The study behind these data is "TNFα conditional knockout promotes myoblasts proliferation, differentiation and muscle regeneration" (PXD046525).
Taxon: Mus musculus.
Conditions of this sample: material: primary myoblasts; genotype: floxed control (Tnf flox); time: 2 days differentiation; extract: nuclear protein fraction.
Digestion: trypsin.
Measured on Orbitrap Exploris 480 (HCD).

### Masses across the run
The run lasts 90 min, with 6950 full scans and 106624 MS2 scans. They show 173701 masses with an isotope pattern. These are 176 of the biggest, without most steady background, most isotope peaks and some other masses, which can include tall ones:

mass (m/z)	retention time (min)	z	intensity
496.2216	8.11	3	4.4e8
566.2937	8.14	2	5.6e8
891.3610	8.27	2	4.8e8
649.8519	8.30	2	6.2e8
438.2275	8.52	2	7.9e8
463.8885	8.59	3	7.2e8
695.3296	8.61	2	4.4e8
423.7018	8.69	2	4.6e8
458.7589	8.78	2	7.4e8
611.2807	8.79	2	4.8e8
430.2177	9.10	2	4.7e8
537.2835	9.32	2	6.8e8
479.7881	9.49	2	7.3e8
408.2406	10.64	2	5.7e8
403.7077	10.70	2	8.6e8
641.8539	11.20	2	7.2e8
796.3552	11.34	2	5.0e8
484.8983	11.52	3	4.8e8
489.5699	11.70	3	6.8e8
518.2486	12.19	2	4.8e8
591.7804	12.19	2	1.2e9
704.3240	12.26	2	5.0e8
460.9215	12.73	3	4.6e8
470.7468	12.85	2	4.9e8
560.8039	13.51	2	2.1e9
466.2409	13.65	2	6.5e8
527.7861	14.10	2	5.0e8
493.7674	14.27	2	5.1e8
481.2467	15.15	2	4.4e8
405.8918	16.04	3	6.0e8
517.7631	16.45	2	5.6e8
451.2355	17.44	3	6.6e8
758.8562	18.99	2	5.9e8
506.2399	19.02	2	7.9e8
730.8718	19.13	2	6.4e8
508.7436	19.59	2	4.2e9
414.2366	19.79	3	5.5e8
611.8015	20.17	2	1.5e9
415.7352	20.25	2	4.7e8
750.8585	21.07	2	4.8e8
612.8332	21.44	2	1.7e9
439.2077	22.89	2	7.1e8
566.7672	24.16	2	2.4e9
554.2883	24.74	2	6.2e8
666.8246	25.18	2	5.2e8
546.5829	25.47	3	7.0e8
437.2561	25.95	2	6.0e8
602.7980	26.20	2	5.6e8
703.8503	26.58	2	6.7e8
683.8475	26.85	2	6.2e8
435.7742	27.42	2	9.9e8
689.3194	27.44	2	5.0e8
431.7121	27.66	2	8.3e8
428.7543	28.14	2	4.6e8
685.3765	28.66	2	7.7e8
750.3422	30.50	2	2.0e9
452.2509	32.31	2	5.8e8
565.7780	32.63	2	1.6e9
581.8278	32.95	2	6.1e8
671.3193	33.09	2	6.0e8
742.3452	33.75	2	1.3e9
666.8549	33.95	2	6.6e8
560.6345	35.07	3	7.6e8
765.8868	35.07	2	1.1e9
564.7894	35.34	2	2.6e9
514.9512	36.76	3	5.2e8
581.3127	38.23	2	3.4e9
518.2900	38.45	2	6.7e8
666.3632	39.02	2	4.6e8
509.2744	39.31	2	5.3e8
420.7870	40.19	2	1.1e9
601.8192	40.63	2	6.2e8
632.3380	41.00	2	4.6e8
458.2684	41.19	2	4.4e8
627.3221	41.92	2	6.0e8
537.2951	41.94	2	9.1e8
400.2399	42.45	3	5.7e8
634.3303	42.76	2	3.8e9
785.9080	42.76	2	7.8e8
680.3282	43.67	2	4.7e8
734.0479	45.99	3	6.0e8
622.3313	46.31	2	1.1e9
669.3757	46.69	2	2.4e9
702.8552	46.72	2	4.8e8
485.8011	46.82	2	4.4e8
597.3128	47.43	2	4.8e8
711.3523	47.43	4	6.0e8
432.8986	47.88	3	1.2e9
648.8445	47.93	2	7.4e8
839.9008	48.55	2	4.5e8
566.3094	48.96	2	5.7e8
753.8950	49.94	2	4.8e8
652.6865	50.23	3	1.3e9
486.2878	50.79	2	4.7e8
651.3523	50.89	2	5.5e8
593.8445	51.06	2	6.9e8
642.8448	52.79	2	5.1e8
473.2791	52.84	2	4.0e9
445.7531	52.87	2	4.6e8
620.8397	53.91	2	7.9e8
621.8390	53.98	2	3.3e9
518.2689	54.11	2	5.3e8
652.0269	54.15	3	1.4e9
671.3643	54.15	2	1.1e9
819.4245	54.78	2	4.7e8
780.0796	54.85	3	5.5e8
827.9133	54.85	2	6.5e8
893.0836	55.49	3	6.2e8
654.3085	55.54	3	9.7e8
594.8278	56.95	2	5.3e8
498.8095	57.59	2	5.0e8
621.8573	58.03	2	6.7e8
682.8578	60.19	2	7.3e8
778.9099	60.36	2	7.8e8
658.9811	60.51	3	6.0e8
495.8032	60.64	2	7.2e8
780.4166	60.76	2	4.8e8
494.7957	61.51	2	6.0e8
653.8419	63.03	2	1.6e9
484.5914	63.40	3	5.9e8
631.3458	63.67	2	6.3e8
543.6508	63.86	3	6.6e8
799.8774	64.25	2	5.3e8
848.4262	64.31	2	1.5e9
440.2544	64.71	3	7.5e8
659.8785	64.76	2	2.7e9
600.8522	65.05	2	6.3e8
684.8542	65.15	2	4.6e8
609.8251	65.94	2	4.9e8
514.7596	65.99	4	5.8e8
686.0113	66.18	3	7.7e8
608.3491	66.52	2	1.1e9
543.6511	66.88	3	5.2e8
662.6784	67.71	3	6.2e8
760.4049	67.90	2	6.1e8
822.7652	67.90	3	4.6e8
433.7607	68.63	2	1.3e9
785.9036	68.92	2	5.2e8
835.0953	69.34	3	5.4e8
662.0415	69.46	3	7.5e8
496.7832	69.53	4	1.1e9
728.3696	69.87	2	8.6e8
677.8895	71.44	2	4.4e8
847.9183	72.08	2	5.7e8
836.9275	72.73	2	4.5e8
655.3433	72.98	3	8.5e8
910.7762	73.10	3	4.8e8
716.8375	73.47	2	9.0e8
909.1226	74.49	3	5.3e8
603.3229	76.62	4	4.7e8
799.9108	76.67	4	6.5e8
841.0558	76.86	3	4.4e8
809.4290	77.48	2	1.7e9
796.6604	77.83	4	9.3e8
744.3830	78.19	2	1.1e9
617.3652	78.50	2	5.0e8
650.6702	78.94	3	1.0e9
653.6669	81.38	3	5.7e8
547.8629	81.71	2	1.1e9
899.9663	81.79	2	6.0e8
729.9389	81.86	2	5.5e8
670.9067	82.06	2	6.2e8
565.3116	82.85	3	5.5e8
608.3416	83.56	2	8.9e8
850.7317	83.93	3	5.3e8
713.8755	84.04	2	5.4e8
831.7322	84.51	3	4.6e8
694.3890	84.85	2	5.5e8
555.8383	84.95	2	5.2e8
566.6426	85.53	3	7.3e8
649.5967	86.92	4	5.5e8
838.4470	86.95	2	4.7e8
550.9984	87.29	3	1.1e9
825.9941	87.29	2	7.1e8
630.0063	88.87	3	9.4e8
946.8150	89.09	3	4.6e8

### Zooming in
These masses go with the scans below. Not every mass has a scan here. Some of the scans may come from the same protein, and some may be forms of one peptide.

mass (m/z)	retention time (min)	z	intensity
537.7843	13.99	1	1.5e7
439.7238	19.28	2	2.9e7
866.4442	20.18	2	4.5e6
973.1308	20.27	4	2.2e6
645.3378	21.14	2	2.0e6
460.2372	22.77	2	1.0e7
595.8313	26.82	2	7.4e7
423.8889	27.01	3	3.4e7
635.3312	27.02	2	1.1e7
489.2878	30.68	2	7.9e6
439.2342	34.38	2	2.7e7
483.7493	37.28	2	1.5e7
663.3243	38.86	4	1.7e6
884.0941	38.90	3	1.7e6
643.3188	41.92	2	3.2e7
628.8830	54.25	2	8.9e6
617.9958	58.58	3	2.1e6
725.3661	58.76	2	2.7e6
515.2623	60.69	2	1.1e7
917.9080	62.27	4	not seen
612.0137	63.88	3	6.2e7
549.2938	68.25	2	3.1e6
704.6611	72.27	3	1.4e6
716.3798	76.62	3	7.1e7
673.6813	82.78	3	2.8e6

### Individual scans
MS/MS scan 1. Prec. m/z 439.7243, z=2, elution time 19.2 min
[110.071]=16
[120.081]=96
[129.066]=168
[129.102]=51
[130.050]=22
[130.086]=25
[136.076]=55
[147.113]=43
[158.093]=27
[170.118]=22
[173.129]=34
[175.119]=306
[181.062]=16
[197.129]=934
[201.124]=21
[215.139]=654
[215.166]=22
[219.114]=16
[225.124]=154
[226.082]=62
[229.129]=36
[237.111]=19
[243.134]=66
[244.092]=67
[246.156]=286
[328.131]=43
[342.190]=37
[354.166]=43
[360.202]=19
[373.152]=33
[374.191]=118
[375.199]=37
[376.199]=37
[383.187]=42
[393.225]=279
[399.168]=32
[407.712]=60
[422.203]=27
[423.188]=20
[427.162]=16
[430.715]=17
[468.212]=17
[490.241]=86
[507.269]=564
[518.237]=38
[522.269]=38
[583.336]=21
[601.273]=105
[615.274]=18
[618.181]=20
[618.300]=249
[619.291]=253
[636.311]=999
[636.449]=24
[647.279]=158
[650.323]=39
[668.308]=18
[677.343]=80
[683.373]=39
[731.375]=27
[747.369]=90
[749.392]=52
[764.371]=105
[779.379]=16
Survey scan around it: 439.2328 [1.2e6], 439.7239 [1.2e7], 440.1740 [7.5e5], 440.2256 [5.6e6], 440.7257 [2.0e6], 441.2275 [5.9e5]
Identified fragments: 175.12 (y1 +R); 246.16 (y2 +A); 393.23 (y3 +F); 507.27 (y4 +N); 636.31 (y5 +E); 749.39 (y6 +I); 375.20 (y6++); 243.13 (b2 +EI); 158.09 (y1-NH3); 229.13 (y2-NH3); 376.20 (y3-NH3); 490.24 (y4-NH3); 618.30 (y5-H2O); 225.12 (b2-H2O); 354.17 (b3-H2O); 468.21 (b4-H2O); 615.27 (b5-H2O); 215.14 (a2); 430.72 (p-H2O++); 219.11 (internal FA); 226.08 (internal EN-H2O); 244.09 (internal EN); 120.08 (imm(F))
Call: EIENFAR
Assignment confidence: 0.99
Protein: Glutathione peroxidase 7 (Gpx7, Q99LJ6)

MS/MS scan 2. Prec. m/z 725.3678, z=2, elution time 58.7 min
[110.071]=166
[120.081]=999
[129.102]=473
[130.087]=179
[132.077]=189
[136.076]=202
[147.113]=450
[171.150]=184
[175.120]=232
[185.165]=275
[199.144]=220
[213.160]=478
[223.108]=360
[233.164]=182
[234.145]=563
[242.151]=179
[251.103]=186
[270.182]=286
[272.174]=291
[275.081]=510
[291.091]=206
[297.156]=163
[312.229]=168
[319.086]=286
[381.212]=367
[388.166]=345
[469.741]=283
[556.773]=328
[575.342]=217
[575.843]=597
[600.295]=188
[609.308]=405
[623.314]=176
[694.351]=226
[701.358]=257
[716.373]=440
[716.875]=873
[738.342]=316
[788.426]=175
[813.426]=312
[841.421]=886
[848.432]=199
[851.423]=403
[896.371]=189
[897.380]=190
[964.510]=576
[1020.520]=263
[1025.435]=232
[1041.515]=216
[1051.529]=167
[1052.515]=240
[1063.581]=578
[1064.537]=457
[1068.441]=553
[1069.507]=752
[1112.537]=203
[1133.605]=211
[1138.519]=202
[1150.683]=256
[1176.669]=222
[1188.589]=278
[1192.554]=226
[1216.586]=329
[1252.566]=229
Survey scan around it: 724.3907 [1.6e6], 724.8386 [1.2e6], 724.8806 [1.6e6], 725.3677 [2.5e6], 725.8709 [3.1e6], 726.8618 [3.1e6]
Identified fragments: 147.11 (y1 +K); 234.15 (y2 +S); 381.21 (y3 +F); 609.31 (y5 +PM); 694.35 (b6); 841.42 (b7 +F); 469.74 (b8++ +P); 1069.51 (b9 +M); 1216.59 (b10 +F); 129.10 (y1-H2O); 130.09 (y1-NH3); 813.43 (a7); 1041.52 (a9); 1188.59 (a10); 120.08 (imm(F)); 136.08 (imm(Y))
Call: RTYSVSFPMFSK
Assignment confidence: 0.99
Protein: Glutathione peroxidase 7 (Gpx7, Q99LJ6)

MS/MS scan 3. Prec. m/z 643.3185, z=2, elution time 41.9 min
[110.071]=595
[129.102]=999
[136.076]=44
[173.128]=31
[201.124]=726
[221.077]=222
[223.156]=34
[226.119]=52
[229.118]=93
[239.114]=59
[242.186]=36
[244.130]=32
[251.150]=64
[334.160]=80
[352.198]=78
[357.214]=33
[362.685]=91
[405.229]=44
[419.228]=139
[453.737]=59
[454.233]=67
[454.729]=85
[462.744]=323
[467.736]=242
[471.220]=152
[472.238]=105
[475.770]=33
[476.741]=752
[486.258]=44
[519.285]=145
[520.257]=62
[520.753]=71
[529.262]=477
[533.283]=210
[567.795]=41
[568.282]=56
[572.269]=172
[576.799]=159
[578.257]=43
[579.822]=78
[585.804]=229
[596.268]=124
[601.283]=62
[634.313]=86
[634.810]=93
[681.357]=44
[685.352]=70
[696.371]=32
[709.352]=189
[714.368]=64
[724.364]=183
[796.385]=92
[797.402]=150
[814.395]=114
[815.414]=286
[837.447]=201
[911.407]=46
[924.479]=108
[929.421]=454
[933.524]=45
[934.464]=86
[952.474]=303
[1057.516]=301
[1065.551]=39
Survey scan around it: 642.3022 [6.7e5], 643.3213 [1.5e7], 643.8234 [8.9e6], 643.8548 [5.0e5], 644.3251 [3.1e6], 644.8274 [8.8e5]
Identified fragments: 221.08 (y2 +SD); 334.16 (y3 +I); 471.22 (y4 +H); 572.27 (y5 +T); 685.35 (y6 +I); 814.40 (y7 +E); 929.42 (y8 +D); 1057.52 (y9 +K); 529.26 (y9++); 585.80 (y10++ +I); 229.12 (b2 +DI); 357.21 (b3 +K); 472.24 (b4 +D); 601.28 (b5 +E); 714.37 (b6 +I); 815.41 (b7 +T); 952.47 (b8 +H); 476.74 (b8++); 1065.55 (b9 +I); 533.28 (b9++); 576.80 (b10++ +S); 796.39 (y7-H2O); 911.41 (y8-H2O); 520.26 (y9-H2O++); 520.75 (y9-NH3++); 454.23 (b4-H2O); 797.40 (b7-H2O); 934.46 (b8-H2O); 467.74 (b8-H2O++); 567.80 (b10-H2O++); 568.28 (b10-NH3++); 201.12 (a2); 924.48 (a8); 634.31 (p-H2O++); 634.81 (p-NH3++); 223.16 (internal HI-CO); 239.11 (internal TH); 242.19 (internal IK); 244.13 (internal KD); 251.15 (internal HI); 352.20 (internal ITH); 486.26 (internal IKDE); 110.07 (imm(H))
Call: DIKDEITHISD
Assignment confidence: 0.99
Protein: Isoform 2 of Inhibitor of nuclear factor kappa-B kinase-interacting protein (Ikbip, Q9DBZ1-2)

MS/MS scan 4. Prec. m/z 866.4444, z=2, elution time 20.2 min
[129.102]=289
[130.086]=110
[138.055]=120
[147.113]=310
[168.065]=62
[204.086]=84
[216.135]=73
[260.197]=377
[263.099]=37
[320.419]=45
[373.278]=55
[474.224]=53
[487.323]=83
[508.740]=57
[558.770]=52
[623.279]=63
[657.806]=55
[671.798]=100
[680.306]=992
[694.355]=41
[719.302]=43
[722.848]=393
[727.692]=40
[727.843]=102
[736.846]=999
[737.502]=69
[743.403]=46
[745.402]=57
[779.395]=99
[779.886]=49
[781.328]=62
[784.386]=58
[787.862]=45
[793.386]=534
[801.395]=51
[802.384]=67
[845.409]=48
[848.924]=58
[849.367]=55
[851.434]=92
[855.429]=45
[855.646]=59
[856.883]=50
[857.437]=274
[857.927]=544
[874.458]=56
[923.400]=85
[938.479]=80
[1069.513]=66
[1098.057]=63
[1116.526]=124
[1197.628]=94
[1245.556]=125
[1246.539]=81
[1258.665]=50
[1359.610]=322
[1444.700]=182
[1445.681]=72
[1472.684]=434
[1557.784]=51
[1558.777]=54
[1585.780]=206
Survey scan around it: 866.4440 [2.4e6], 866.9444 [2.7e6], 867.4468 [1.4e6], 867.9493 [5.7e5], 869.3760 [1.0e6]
Identified fragments: 147.11 (y1 +K); 260.20 (y2 +I); 373.28 (y3 +I); 487.32 (y4 +N); 745.40 (y6 +EE); 874.46 (y7 +E); 1258.67 (y10 +IRD); 694.36 (y11++ +E); 216.14 (b2 +SK); 474.22 (b4 +EE); 743.40 (b6 +IR); 1116.53 (b9 +DEE); 558.77 (b9++); 1245.56 (b10 +E); 623.28 (b10++); 1359.61 (b11 +N); 680.31 (b11++); 1472.68 (b12 +I); 736.85 (b12++); 1585.78 (b13 +I); 793.39 (b13++); 129.10 (y1-H2O); 130.09 (y1-NH3); 671.80 (b11-NH3++); 727.84 (b12-H2O++); 784.39 (b13-H2O++); 1444.70 (a12); 1557.78 (a13); 857.44 (p-H2O++); 857.93 (p-NH3++); 1558.78 (a13 13C)
Call: SKEEIRDEEENIIK
Assignment confidence: 0.98
Protein: DnaJ homolog subfamily C member 25 (Dnajc25, A2ALW5)

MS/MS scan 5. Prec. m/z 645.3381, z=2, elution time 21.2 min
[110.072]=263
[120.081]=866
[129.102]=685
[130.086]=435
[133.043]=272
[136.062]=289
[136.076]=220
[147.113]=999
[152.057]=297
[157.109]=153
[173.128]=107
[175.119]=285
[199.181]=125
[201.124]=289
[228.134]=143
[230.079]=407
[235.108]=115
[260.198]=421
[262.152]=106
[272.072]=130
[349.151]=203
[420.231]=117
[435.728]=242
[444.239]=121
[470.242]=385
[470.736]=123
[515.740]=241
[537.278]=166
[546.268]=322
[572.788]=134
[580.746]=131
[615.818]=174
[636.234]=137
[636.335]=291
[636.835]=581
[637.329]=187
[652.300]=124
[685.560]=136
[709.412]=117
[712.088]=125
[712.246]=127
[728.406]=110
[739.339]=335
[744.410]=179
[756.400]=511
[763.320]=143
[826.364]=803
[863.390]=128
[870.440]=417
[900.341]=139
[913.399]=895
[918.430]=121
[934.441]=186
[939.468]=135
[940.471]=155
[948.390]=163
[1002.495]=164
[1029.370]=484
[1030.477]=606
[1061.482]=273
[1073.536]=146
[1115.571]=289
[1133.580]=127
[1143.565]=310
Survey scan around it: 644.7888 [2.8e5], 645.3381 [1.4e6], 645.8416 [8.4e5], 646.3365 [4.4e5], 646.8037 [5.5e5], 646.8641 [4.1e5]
Identified fragments: 147.11 (y1 +K); 260.20 (y2 +I); 420.23 (y3 +C(cam)); 744.41 (y6 +PIN); 1133.58 (y9 +PYE); 546.27 (b4); 756.40 (b6 +PI); 870.44 (b7 +N); 435.73 (b7++); 1030.48 (b8 +C(cam)); 515.74 (b8++); 1143.57 (b9 +I); 129.10 (y1-H2O); 130.09 (y1-NH3); 1115.57 (y9-H2O); 728.41 (a6); 636.34 (p-H2O++); 636.84 (p-NH3++); 133.04 (imm(C(cam))); 136.08 (imm(Y))
Call: RPYEPINC(cam)IK
Assignment confidence: 0.99
Protein: General transcription factor 3C polypeptide 2 (Gtf3c2, Q8BL74)

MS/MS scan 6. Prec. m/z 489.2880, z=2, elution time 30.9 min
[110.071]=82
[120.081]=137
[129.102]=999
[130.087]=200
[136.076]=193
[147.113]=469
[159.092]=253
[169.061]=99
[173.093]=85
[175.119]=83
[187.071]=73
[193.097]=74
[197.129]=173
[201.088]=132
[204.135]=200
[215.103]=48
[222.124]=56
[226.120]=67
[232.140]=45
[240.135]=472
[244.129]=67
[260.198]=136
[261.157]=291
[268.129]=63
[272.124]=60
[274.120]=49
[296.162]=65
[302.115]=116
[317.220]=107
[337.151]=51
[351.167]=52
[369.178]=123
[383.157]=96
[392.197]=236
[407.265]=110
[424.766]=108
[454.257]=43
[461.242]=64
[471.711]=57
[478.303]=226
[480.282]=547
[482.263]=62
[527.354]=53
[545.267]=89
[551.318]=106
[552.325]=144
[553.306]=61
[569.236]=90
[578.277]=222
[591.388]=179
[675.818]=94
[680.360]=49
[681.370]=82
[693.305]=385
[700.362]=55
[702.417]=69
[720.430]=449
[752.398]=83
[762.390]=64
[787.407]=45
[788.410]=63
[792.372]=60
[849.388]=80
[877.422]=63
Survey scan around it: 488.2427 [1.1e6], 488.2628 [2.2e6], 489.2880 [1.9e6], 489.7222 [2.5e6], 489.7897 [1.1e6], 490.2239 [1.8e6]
Identified fragments: 147.11 (y1 +K); 260.20 (y2 +L); 407.27 (y3 +F); 478.30 (y4 +A); 591.39 (y5 +I); 720.43 (y6 +E); 424.77 (y7++ +K); 129.10 (y1-H2O); 130.09 (y1-NH3); 702.42 (y6-H2O); 240.14 (b2-H2O); 369.18 (b3-H2O); 482.26 (b4-H2O); 700.36 (b6-H2O); 480.28 (p-H2O++); 461.24 (internal EIAF); 120.08 (imm(F))
Call: EKEIAFLK
Assignment confidence: 0.99
Protein: Isoform 2 of Inhibitor of nuclear factor kappa-B kinase-interacting protein (Ikbip, Q9DBZ1-2)
Further peaks fit a co-eluting peptide: EGVDWMNK [z=2] - 187.07 (b2); 261.16 (y2); 392.20 (y3); 578.28 (y4); 693.31 (y5); 792.37 (y6)

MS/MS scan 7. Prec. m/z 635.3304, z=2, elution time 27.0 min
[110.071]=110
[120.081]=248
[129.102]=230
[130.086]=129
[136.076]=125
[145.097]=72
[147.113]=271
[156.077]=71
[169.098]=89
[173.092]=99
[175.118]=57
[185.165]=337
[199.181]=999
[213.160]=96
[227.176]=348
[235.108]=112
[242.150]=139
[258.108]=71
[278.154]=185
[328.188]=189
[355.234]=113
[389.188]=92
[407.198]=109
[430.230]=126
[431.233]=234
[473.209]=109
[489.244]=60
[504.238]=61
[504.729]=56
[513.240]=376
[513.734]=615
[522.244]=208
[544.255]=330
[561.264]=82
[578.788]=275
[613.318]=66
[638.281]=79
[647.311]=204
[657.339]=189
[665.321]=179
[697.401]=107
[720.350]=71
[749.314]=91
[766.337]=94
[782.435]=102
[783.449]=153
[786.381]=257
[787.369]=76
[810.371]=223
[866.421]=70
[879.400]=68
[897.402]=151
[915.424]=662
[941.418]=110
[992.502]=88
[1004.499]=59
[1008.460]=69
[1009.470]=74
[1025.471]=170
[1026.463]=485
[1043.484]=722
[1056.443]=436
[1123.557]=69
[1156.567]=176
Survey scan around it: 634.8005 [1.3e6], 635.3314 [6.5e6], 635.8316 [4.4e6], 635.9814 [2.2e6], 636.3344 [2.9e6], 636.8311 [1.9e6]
Identified fragments: 147.11 (y1 +K); 278.15 (y2 +M); 407.20 (y3 +E); 544.26 (y4 +H); 657.34 (y5 +I); 786.38 (y6 +E); 915.42 (y7 +E); 1043.48 (y8 +Q); 522.24 (y8++); 1156.57 (y9 +L); 578.79 (y9++); 227.18 (b2 +LL); 355.23 (b3 +Q); 613.32 (b5 +EE); 992.50 (b8 +IHE); 129.10 (y1-H2O); 130.09 (y1-NH3); 389.19 (y3-H2O); 1025.47 (y8-H2O); 1026.46 (y8-NH3); 513.24 (y8-H2O++); 513.73 (y8-NH3++); 199.18 (a2); 242.15 (internal LQ); 258.11 (internal QE); 110.07 (imm(H))
Call: LLQEEIHEMK
Assignment confidence: 0.99
Protein: Isoform 2 of Inhibitor of nuclear factor kappa-B kinase-interacting protein (Ikbip, Q9DBZ1-2)
Further peaks fit a co-eluting peptide: LVDMYSAGEQR [z=2] - 175.12 (y1); 213.16 (b2); 328.19 (b3); 489.24 (y4); 647.31 (y6); 810.37 (y7); 941.42 (y8); 1056.44 (y9)

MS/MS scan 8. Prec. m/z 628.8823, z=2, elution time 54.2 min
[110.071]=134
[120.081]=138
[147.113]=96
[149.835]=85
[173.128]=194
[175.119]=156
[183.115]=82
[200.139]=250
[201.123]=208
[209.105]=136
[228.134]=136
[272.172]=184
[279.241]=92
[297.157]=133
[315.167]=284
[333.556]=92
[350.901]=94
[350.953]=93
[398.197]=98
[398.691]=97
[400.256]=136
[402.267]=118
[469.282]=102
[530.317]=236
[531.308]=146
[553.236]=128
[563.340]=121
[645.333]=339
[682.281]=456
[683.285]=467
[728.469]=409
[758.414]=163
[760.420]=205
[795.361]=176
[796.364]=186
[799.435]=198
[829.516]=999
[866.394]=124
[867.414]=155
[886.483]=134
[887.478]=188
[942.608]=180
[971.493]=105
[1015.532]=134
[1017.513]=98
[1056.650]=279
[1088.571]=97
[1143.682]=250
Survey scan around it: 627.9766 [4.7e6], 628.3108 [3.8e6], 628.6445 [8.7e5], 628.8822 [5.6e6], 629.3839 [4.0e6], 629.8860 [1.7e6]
Identified fragments: 147.11 (y1 +K); 402.27 (y4 +AAI); 728.47 (y7 +VVQ); 829.52 (y8 +T); 942.61 (y9 +L); 1056.65 (y10 +N); 1143.68 (y11 +S); 201.12 (b2 +IS); 315.17 (b3 +N); 563.34 (y11-H2O++); 183.12 (b2-H2O); 297.16 (b3-H2O); 173.13 (a2)
Call: ISNLTVVQAAIK
Assignment confidence: 0.99
Protein: Isoform 2 of Inhibitor of nuclear factor kappa-B kinase-interacting protein (Ikbip, Q9DBZ1-2)

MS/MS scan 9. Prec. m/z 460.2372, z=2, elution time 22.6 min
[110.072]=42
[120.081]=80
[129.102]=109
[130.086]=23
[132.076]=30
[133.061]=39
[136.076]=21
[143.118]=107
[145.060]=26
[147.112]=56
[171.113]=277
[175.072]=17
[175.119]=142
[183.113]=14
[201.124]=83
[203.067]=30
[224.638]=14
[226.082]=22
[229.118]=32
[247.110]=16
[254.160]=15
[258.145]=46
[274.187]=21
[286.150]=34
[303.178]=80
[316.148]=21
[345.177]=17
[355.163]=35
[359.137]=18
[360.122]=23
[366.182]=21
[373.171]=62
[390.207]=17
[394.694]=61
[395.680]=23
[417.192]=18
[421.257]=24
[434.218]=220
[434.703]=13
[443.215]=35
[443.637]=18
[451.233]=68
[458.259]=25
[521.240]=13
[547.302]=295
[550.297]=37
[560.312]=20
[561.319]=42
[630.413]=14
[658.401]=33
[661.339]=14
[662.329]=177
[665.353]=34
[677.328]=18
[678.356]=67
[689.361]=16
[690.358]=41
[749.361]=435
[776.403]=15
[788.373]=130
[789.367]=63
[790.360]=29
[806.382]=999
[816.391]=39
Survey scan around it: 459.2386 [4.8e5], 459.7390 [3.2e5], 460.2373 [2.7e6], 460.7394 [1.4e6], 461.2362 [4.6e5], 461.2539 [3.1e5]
Identified fragments: 175.12 (y1 +R); 303.18 (y2 +Q); 434.22 (y3 +M); 547.30 (y4 +L); 662.33 (y5 +D); 749.36 (y6 +S); 806.38 (y7 +G); 171.11 (b2 +LG); 258.15 (b3 +S); 373.17 (b4 +D); 286.15 (y2-NH3); 417.19 (y3-NH3); 366.18 (y6-H2O++); 788.37 (y7-H2O); 355.16 (b4-H2O); 143.12 (a2); 345.18 (a4); 451.23 (p-H2O++); 145.06 (internal GS); 175.07 (internal SD-CO); 201.12 (internal DL-CO); 203.07 (internal SD); 229.12 (internal DL); 316.15 (internal SDL)
Call: LGSDLMQR
Assignment confidence: 0.99
Protein: Isoform 2 of Inhibitor of nuclear factor kappa-B kinase-interacting protein (Ikbip, Q9DBZ1-2)

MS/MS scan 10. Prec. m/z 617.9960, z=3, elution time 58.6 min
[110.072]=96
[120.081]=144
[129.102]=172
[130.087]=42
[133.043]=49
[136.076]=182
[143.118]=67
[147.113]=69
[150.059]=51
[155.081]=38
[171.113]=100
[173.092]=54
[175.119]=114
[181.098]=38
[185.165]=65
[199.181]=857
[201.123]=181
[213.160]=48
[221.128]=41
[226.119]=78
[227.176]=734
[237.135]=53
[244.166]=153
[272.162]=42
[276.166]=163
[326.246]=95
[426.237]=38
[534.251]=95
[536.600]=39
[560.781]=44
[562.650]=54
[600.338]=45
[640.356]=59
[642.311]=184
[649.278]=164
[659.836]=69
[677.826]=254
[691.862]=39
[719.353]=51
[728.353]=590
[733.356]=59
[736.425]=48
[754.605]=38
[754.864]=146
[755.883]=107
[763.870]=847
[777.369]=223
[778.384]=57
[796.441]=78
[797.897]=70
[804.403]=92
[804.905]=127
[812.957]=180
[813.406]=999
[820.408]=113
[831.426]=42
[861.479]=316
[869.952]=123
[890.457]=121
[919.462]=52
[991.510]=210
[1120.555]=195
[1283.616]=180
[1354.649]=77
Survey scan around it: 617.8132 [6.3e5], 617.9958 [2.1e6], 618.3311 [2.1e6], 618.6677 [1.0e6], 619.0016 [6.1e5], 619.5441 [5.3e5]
Identified fragments: 175.12 (y1 +R); 276.17 (y2 +T); 534.25 (y4 +EE); 649.28 (y5 +D); 777.37 (y6 +K); 890.46 (y7 +L); 991.51 (y8 +T); 1120.56 (y9 +E); 560.78 (y9++); 1283.62 (y10 +Y); 642.31 (y10++); 1354.65 (y11 +A); 677.83 (y11++); 728.35 (y12++ +T); 763.87 (y13++ +A); 813.41 (y14++ +V); 869.95 (y15++ +L); 227.18 (b2 +LL); 326.25 (b3 +V); 861.48 (b8); 719.35 (y12-H2O++); 754.86 (y13-H2O++); 804.40 (y14-H2O++); 804.91 (y14-NH3++); 199.18 (a2); 143.12 (internal VA-CO); 155.08 (internal AT-H2O); 171.11 (internal VA); 173.09 (internal AT); 185.17 (internal LV-CO); 213.16 (internal LV); 272.16 (internal VAT); 136.08 (imm(Y))
Call: LLVATAYETLKDEETR
Assignment confidence: 0.99
Protein: DnaJ homolog subfamily C member 25 (Dnajc25, A2ALW5)

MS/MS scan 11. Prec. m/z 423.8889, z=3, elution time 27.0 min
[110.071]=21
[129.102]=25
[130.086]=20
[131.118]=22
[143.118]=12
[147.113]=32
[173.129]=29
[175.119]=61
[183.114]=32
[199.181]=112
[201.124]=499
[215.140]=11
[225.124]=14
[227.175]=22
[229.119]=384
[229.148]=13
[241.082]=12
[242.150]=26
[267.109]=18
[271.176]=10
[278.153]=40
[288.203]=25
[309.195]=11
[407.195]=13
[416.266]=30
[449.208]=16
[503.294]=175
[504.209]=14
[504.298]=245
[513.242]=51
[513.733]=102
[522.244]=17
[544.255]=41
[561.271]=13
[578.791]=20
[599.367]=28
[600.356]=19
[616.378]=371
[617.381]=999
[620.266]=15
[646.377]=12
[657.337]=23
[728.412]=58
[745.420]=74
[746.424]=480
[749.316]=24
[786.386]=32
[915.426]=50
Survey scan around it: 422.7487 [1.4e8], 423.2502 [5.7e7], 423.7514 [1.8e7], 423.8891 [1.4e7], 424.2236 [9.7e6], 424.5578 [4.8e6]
Same neutral mass as scan 7, at another charge and at about the same time. The peaks in common include scan 7's y2, y3, y4, y5, y6, y7, y8++ and y9++.
Identified fragments: 147.11 (y1 +K); 278.15 (y2 +M); 407.20 (y3 +E); 544.26 (y4 +H); 657.34 (y5 +I); 786.39 (y6 +E); 915.43 (y7 +E); 522.24 (y8++ +Q); 578.79 (y9++ +L); 227.18 (b2 +LL); 129.10 (y1-H2O); 130.09 (y1-NH3); 449.21 (y7-H2O++); 513.24 (y8-H2O++); 513.73 (y8-NH3++); 199.18 (a2); 110.07 (imm(H))
Call: LLQEEIHEMK
Assignment confidence: 0.90
Protein: Isoform 2 of Inhibitor of nuclear factor kappa-B kinase-interacting protein (Ikbip, Q9DBZ1-2)

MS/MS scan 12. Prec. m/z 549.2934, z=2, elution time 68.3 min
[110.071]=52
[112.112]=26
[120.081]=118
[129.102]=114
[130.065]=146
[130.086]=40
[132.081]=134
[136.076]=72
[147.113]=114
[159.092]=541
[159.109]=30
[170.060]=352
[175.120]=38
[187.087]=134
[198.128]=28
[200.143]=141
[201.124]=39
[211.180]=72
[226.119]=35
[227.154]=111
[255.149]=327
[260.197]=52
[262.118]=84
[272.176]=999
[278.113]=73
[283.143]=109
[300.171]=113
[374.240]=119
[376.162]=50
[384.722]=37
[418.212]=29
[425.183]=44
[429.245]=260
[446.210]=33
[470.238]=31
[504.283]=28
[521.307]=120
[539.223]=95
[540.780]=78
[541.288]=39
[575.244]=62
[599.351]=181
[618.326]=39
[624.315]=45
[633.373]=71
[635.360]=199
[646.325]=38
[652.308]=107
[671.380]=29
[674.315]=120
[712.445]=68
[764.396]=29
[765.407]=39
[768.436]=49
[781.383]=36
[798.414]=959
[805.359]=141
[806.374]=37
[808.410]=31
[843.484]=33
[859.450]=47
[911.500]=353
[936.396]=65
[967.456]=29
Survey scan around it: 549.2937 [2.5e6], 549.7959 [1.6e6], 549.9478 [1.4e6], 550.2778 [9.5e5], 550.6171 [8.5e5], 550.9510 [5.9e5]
Identified fragments: 147.11 (y1 +K); 260.20 (y2 +I); 374.24 (y3 +N); 521.31 (y4 +F); 798.41 (y6 +YN); 911.50 (y7 +I); 300.17 (b2 +WI); 129.10 (y1-H2O); 130.09 (y1-NH3); 504.28 (y4-NH3); 618.33 (y5-NH3); 781.38 (y6-NH3); 272.18 (a2); 540.78 (p-NH3++); 262.12 (internal NF); 278.11 (internal YN); 376.16 (internal NFN); 425.18 (internal YNF); 539.22 (internal YNFN); 120.08 (imm(F)); 136.08 (imm(Y)); 159.09 (imm(W))
Call: WIYNFNIK
Assignment confidence: 0.99
Protein: DnaJ homolog subfamily C member 25 (Dnajc25, A2ALW5)

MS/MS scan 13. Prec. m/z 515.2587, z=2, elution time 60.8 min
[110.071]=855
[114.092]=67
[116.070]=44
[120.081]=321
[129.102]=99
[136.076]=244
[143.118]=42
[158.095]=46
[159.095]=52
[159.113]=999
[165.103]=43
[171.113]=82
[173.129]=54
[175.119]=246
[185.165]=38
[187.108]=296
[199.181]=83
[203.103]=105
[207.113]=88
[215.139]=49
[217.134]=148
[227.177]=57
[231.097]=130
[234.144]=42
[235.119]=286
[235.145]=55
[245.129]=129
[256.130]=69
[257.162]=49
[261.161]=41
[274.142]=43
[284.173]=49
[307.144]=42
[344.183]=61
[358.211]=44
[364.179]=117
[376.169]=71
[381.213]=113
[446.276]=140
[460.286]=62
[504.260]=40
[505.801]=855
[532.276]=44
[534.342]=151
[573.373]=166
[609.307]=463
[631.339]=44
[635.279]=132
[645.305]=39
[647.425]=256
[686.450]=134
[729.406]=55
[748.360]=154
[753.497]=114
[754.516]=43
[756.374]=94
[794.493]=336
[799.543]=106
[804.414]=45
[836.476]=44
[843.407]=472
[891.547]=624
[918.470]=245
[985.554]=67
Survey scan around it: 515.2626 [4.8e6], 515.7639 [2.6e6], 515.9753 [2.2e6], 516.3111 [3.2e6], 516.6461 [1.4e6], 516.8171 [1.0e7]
Compared with scan 2, the neutral mass is about 420.22 Da lighter. Recurring here: that scan's y2, y3 and y5.
Identified fragments: 234.14 (y2 +SK); 381.21 (y3 +F); 609.31 (y5 +PM); 756.37 (y6 +F); 843.41 (y7 +S); 187.11 (b2 +SV); 274.14 (b3 +S); 129.10 (y1-H2O); 256.13 (b3-H2O); 159.11 (a2); 376.17 (internal FPM); 120.08 (imm(F))
Call: SVSFPMFSK
Assignment confidence: 0.98
Protein: Glutathione peroxidase 7 (Gpx7, Q99LJ6)

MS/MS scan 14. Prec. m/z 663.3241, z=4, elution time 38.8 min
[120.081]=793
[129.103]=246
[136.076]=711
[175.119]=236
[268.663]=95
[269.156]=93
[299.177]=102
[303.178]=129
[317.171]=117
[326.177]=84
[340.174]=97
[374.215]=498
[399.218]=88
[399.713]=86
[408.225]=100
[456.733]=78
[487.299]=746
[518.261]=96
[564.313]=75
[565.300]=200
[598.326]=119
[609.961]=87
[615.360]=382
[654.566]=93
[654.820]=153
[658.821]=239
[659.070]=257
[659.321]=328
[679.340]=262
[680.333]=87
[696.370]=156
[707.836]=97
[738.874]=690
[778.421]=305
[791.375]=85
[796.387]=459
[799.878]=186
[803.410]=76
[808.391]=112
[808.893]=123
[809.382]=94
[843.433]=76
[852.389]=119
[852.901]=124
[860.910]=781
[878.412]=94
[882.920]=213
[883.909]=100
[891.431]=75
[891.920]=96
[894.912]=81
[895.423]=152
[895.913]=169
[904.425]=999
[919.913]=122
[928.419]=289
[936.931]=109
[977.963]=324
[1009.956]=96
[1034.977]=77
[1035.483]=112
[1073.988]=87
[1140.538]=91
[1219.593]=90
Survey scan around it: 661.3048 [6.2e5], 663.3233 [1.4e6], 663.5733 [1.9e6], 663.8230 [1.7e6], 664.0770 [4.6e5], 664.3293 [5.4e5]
Identified fragments: 175.12 (y1 +R); 303.18 (y2 +Q); 374.22 (y3 +A); 487.30 (y4 +L); 615.36 (y5 +Q); 778.42 (y6 +Y); 518.26 (y8++ +PC(cam)); 1219.59 (y10 +PS); 738.87 (y12++ +TR); 796.39 (y13++ +D); 860.91 (y14++ +E); 904.43 (y15++ +S); 977.96 (y16++ +F); 1034.98 (y17++ +N); 696.37 (b6); 843.43 (b7 +F); 808.39 (b14++); 936.93 (b16++ +PC(cam)); 598.33 (y5-NH3); 852.39 (y14-NH3++); 895.42 (y15-H2O++); 895.91 (y15-NH3++); 564.31 (b5-H2O); 565.30 (b5-NH3); 679.34 (b6-NH3); 340.17 (b6-NH3++); 456.73 (b8-H2O++); 707.84 (b12-NH3++); 799.88 (b14-NH3++); 928.42 (b16-NH3++); 1009.96 (b17-NH3++); 1073.99 (b18-NH3++); 658.82 (p-H2O++++); 659.07 (p-NH3++++); 120.08 (imm(F)); 136.08 (imm(Y)); 659.32 (p-NH3++++ 13C); 808.89 (b14++ 13C); 1035.48 (y17++ 13C)
Call: QDKPINFSEDTRPSPC(cam)YQLAQR
Assignment confidence: 0.99
Protein: Large ribosomal subunit protein mL38 (Mrpl38, Q8K2M0)

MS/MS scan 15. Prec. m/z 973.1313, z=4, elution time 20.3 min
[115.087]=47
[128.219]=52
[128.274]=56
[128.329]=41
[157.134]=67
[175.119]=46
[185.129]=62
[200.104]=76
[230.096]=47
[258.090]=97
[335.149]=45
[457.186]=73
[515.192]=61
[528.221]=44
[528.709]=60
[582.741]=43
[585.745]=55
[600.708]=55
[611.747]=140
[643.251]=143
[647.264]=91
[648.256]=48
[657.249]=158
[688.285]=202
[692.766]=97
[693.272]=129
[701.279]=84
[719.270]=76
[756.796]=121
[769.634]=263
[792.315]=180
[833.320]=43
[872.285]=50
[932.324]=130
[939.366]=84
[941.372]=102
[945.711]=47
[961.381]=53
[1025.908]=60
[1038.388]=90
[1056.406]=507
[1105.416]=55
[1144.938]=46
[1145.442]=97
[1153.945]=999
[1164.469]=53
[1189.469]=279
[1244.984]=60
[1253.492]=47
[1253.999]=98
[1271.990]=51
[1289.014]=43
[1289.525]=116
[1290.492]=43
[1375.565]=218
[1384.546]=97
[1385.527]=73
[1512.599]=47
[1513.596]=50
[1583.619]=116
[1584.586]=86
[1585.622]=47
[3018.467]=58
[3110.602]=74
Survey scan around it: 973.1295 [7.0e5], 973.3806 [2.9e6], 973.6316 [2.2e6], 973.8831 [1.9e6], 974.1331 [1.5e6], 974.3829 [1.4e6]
Identified fragments: 175.12 (y1 +R); 335.15 (y2 +C(cam)); 719.27 (y5 +SC(cam)H); 939.37 (y7 +GY); 1164.47 (y9 +PQ); 582.74 (y9++); 1375.57 (y12 +PGG); 688.29 (y12++); 1105.42 (y18++); 1153.95 (y19++ +P); 769.63 (y19+++); 1189.47 (y20++ +A); 1253.49 (y21++ +Q); 1289.01 (y22++ +A); 185.13 (b2 +LA); 941.37 (b9); 1056.41 (b10 +D); 528.71 (b10++); 657.25 (b12++ +PC(cam)); 1384.55 (b13 +A); 692.77 (b13++); 1512.60 (b14 +Q); 756.80 (b14++); 1583.62 (b15 +A); 792.32 (b15++); 1144.94 (y19-H2O++); 1145.44 (y19-NH3++); 1244.98 (y21-NH3++); 1038.39 (b10-H2O); 157.13 (a2); 200.10 (internal AQ); 230.10 (internal PC(cam)-CO); 258.09 (internal PC(cam)); 457.19 (internal PC(cam)AQ); 515.19 (internal PC(cam)EQ); 528.22 (internal PC(cam)AQA); 643.25 (internal PC(cam)EQQ); 693.27 (b13++ 13C); 1254.00 (y21++ 13C); 1289.53 (y22++ 13C); 1513.60 (b14 13C)
Call: LAADGHSC(cam)EDPC(cam)AQAPC(cam)EQQC(cam)EPGGPQGYSC(cam)HC(cam)R
Assignment confidence: 0.90
Protein: Endosialin (Cd248, Q91V98)

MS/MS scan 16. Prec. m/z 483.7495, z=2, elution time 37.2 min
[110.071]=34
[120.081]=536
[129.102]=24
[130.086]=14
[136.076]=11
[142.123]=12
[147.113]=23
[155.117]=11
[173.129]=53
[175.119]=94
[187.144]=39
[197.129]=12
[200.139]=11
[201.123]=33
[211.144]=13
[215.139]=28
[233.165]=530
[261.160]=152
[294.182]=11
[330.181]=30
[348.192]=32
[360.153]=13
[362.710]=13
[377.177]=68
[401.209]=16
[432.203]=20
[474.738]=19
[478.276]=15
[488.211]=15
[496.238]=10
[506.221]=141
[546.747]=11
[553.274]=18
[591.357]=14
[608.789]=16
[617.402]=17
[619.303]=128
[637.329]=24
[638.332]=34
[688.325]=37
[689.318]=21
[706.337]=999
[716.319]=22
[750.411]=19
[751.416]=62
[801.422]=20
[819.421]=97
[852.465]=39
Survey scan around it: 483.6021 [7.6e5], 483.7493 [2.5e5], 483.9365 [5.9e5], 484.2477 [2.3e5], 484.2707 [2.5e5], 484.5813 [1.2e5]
Identified fragments: 175.12 (y1 +R); 377.18 (y3 +SD); 506.22 (y4 +E); 619.30 (y5 +L); 706.34 (y6 +S); 819.42 (y7 +L); 261.16 (b2 +FL); 348.19 (b3 +S); 360.15 (y3-NH3); 488.21 (y4-H2O); 688.33 (y6-H2O); 401.21 (y7-H2O++); 330.18 (b3-H2O); 233.17 (a2); 173.13 (internal LS-CO); 201.12 (internal LS); 120.08 (imm(F))
Call: FLSLESDR
Assignment confidence: 0.99
Protein: Isoform 2 of Inhibitor of nuclear factor kappa-B kinase-interacting protein (Ikbip, Q9DBZ1-2)

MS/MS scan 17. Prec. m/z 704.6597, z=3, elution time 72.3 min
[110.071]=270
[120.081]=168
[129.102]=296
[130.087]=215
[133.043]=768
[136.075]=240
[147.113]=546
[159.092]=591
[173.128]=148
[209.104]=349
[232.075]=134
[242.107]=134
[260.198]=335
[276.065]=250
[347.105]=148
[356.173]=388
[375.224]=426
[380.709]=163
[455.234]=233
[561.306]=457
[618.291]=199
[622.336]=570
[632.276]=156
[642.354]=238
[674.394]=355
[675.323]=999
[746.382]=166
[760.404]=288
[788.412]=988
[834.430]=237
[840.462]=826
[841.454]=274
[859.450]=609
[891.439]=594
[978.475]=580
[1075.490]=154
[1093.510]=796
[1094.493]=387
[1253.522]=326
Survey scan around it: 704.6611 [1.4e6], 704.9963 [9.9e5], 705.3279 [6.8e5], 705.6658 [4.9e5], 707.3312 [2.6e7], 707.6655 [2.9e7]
Identified fragments: 147.11 (y1 +K); 260.20 (y2 +L); 375.22 (y3 +D); 561.31 (y4 +W); 674.39 (y5 +I); 834.43 (y6 +C(cam)); 891.44 (y7 +G); 978.48 (y8 +S); 1093.51 (y9 +D); 1253.52 (y10 +C(cam)); 209.10 (b2 +AH); 356.17 (b3 +F); 455.23 (b4 +V); 618.29 (b5 +Y); 675.32 (b6 +G); 788.41 (b7 +I); 859.45 (b8 +A); 129.10 (y1-H2O); 130.09 (y1-NH3); 1075.49 (y9-H2O); 232.08 (internal AC(cam)); 276.07 (internal C(cam)D); 347.11 (internal AC(cam)D); 110.07 (imm(H)); 120.08 (imm(F)); 133.04 (imm(C(cam))); 136.08 (imm(Y)); 159.09 (imm(W))
Call: AHFVYGIAC(cam)DSGC(cam)IWDLK
Assignment confidence: 0.99
Protein: General transcription factor 3C polypeptide 2 (Gtf3c2, Q8BL74)

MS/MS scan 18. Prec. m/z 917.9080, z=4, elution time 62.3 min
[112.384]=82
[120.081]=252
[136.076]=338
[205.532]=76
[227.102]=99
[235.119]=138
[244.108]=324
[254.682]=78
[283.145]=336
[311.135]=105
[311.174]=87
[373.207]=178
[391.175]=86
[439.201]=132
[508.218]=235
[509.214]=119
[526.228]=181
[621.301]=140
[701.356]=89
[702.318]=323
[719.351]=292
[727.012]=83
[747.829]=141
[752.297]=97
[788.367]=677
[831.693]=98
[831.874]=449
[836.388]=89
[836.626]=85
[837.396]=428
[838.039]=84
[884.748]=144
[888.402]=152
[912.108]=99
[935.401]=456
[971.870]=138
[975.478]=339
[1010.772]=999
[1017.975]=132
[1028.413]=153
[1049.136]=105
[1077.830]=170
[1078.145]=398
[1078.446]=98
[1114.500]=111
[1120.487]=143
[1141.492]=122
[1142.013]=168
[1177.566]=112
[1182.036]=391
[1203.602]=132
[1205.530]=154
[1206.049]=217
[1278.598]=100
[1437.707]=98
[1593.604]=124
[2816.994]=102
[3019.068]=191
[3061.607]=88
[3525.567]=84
Identified fragments: 373.21 (y3 +PEK); 975.48 (y8); 1203.60 (y10 +DI); 1437.71 (y12 +PH); 719.35 (y12++); 1205.53 (y19++); 935.40 (y22+++ +PHC(cam)); 1010.77 (y24+++ +PE); 311.14 (b2 +YF); 439.20 (b3 +Q); 526.23 (b4 +S); 508.22 (b4-H2O); 621.30 (b5-H2O); 283.15 (a2); 120.08 (imm(F)); 136.08 (imm(Y))
Call: YFQSIPEPHC(cam)PHC(cam)NDYWPHDIPEVYNPEK
Assignment confidence: 0.90
Protein: Non-structural maintenance of chromosomes element 1 homolog (Nsmce1, Q9D720)

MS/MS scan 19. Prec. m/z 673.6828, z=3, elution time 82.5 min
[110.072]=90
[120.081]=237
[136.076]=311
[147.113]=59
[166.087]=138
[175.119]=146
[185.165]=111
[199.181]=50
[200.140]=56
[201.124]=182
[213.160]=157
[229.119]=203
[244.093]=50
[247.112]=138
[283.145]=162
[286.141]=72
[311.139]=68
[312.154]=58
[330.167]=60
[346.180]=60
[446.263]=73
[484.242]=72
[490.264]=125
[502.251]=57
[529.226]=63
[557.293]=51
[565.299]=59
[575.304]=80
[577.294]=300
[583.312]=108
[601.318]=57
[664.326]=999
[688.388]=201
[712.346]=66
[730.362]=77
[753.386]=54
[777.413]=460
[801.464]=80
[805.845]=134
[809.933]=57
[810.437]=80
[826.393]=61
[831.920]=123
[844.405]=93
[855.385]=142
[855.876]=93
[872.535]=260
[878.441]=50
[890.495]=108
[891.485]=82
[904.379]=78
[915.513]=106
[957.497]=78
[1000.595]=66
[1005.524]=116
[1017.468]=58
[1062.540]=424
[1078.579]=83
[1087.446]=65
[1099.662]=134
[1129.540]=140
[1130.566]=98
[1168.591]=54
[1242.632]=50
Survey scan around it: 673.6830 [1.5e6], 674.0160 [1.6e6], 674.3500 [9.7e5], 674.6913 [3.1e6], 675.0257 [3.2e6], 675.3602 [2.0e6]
Identified fragments: 175.12 (y1 +R); 490.26 (y4 +SID); 577.29 (y5 +S); 664.33 (y6 +S); 777.41 (y7 +L); 890.50 (y8 +L); 1005.52 (y9 +D); 1062.54 (y10 +G); 229.12 (b2 +VE); 330.17 (b3 +T); 502.25 (b5 +AT); 601.32 (b6 +V); 730.36 (b7 +E); 844.41 (b8 +N); 957.50 (b9 +I); 1129.54 (b11 +GD); 1242.63 (b12 +L); 312.15 (b3-H2O); 484.24 (b5-H2O); 583.31 (b6-H2O); 712.35 (b7-H2O); 826.39 (b8-H2O); 201.12 (a2); 244.09 (internal EN); 286.14 (internal IGD)
Call: VETATVENIGDLLSSSIDR
Assignment confidence: 0.99
Protein: Isoform 2 of Inhibitor of nuclear factor kappa-B kinase-interacting protein (Ikbip, Q9DBZ1-2)

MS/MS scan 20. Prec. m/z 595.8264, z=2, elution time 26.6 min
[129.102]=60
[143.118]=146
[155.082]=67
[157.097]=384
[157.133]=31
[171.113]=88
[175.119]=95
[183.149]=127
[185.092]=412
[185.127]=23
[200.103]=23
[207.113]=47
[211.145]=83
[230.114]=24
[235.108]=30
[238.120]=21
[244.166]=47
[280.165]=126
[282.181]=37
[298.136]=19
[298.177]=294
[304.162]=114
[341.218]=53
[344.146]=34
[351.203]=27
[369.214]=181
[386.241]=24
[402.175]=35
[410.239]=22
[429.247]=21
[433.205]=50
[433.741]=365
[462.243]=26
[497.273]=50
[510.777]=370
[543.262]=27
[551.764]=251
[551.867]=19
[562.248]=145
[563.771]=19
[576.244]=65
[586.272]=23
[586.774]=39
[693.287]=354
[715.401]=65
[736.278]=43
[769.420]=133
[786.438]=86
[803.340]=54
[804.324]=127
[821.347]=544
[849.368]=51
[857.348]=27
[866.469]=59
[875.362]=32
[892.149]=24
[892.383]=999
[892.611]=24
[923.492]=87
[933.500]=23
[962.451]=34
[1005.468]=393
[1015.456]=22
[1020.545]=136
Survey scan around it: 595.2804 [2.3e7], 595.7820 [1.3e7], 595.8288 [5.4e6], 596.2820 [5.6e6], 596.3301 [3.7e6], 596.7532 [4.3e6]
Identified fragments: nothing assigned
Call: no confident match

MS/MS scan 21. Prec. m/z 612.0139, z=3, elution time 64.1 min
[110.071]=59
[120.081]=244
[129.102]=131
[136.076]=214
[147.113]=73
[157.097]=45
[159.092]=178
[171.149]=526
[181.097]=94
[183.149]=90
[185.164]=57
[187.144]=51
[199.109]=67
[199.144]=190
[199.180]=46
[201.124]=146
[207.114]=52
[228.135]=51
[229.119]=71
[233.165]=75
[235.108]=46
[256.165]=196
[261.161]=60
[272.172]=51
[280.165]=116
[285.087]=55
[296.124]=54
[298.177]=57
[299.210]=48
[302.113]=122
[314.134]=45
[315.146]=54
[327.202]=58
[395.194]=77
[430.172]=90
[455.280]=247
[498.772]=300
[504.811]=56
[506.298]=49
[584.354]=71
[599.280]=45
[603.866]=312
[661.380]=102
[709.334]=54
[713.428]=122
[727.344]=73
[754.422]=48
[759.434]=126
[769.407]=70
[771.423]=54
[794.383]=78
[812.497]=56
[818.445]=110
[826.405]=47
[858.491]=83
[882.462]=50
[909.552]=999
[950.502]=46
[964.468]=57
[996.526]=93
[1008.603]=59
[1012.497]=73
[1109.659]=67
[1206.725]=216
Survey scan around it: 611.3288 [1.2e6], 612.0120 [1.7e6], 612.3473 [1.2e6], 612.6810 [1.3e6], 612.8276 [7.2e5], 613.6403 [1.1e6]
Identified fragments: 272.17 (y2 +PR); 713.43 (y6); 812.50 (y7 +V); 909.55 (y8 +P); 455.28 (y8++); 1008.60 (y9 +V); 504.81 (y9++); 1109.66 (y10 +T); 1206.73 (y11 +P); 603.87 (y11++); 661.38 (y12++ +D); 754.42 (y13++ +W); 818.45 (y15++ +GA); 199.14 (b2 +VV); 256.17 (b3 +G); 327.20 (b4 +A); 826.41 (b8); 171.15 (a2); 299.21 (a4); 129.10 (internal VG-CO); 157.10 (internal VG); 181.10 (internal PT-H2O); 199.11 (internal PT); 201.12 (internal TV); 228.14 (internal VGA); 280.17 (internal PTV-H2O); 296.12 (internal DPT-H2O); 298.18 (internal PTV); 302.11 (internal WD); 314.13 (internal DPT); 315.15 (internal GAW); 430.17 (internal GAWD); 159.09 (imm(W))
Call: VVGAWDPTVPVAEIKPR
Assignment confidence: 0.99
Protein: Glutathione peroxidase 7 (Gpx7, Q99LJ6)

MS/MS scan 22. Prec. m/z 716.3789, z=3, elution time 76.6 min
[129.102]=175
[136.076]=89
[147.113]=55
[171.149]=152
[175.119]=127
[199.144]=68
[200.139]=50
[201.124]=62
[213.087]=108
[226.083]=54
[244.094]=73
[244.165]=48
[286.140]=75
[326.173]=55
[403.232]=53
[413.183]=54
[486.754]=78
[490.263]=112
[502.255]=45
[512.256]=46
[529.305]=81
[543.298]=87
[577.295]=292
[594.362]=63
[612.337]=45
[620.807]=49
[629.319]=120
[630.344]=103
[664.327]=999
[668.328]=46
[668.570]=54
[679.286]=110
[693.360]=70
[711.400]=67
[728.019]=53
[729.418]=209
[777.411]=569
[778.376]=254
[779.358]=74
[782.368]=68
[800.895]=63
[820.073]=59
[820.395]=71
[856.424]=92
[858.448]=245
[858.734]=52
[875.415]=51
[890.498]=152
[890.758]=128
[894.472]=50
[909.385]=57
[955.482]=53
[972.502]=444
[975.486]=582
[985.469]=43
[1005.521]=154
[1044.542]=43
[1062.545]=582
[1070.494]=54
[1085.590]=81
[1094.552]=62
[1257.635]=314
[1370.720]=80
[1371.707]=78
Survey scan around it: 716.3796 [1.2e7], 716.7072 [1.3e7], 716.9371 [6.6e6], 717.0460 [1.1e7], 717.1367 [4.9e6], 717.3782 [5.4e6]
Against scan 19, the neutral mass is about 128.09 Da heavier. Recurring here: that scan's y1, y4, y5, y6, y7, y8, y9 and y10. Shifted by that mass: scan 19's b5 to 630.34 (b6 here), b6 to 729.42 (b7 here), b8 to 972.50 (b9 here), b9 to 1085.59 (b10 here), b11 to 1257.64 (b12 here).
Identified fragments: 175.12 (y1 +R); 403.23 (y3 +ID); 490.26 (y4 +S); 577.30 (y5 +S); 664.33 (y6 +S); 777.41 (y7 +L); 890.50 (y8 +L); 1005.52 (y9 +D); 1062.55 (y10 +G); 529.31 (b5); 630.34 (b6 +T); 729.42 (b7 +V); 972.50 (b9 +EN); 486.75 (b9++); 1085.59 (b10 +I); 543.30 (b10++); 1257.64 (b12 +GD); 629.32 (b12++); 1370.72 (b13 +L); 1044.54 (y10-H2O); 612.34 (b6-H2O); 711.40 (b7-H2O); 955.48 (b9-NH3); 620.81 (b12-NH3++); 201.12 (internal TV); 226.08 (internal EN-H2O); 244.09 (internal EN); 286.14 (internal IGD)
Call: KVETATVENIGDLLSSSIDR
Assignment confidence: 0.99
Protein: Isoform 2 of Inhibitor of nuclear factor kappa-B kinase-interacting protein (Ikbip, Q9DBZ1-2)

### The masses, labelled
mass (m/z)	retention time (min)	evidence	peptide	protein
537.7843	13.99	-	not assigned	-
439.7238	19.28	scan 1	EIENFAR	Gpx7
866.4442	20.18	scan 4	SKEEIRDEEENIIK	Dnajc25
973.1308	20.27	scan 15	LAADGHSC(cam)EDPC(cam)AQAPC(cam)EQQC(cam)EPGGPQGYSC(cam)HC(cam)R	Cd248
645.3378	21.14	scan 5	RPYEPINC(cam)IK	Gtf3c2
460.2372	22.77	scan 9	LGSDLMQR	Ikbip
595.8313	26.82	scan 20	not assigned	-
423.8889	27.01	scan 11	LLQEEIHEMK	Ikbip
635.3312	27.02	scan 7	LLQEEIHEMK	Ikbip
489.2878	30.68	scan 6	EKEIAFLK	Ikbip
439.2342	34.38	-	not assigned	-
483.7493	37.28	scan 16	FLSLESDR	Ikbip
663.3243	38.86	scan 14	QDKPINFSEDTRPSPC(cam)YQLAQR	Mrpl38
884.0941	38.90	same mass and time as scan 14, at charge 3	QDKPINFSEDTRPSPC(cam)YQLAQR	Mrpl38
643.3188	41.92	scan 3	DIKDEITHISD	Ikbip
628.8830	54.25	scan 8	ISNLTVVQAAIK	Ikbip
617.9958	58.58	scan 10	LLVATAYETLKDEETR	Dnajc25
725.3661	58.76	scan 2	RTYSVSFPMFSK	Gpx7
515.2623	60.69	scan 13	SVSFPMFSK	Gpx7
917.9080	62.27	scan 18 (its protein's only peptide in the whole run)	YFQSIPEPHC(cam)PHC(cam)NDYWPHDIPEVYNPEK	Nsmce1 (rests on one peptide)
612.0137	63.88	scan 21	VVGAWDPTVPVAEIKPR	Gpx7
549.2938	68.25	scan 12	WIYNFNIK	Dnajc25
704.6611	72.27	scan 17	AHFVYGIAC(cam)DSGC(cam)IWDLK	Gtf3c2
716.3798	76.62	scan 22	KVETATVENIGDLLSSSIDR	Ikbip
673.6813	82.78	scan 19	VETATVENIGDLLSSSIDR	Ikbip

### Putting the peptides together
- Scans 1, 2, 13 and 21: 4 peptides of Glutathione peroxidase 7 (Gpx7, Q99LJ6). These scans cover residues 98-116 and 154-170 of its 186 residues.
- Scans 3, 6, 7, 8, 9, 11, 16, 19 and 22: 8 peptides of Isoform 2 of Inhibitor of nuclear factor kappa-B kinase-interacting protein (Ikbip, Q9DBZ1-2). These scans cover residues 118-127, 202-221, 257-264, 305-320 and 323-345 of its 345 residues.
- Scans 4, 10 and 12: 3 peptides of DnaJ homolog subfamily C member 25 (Dnajc25, A2ALW5). These scans cover residues 99-114, 207-220 and 263-270 of its 357 residues.
- Scans 5 and 17: 2 peptides of General transcription factor 3C polypeptide 2 (Gtf3c2, Q8BL74). These scans cover residues 453-470 and 641-650 of its 907 residues.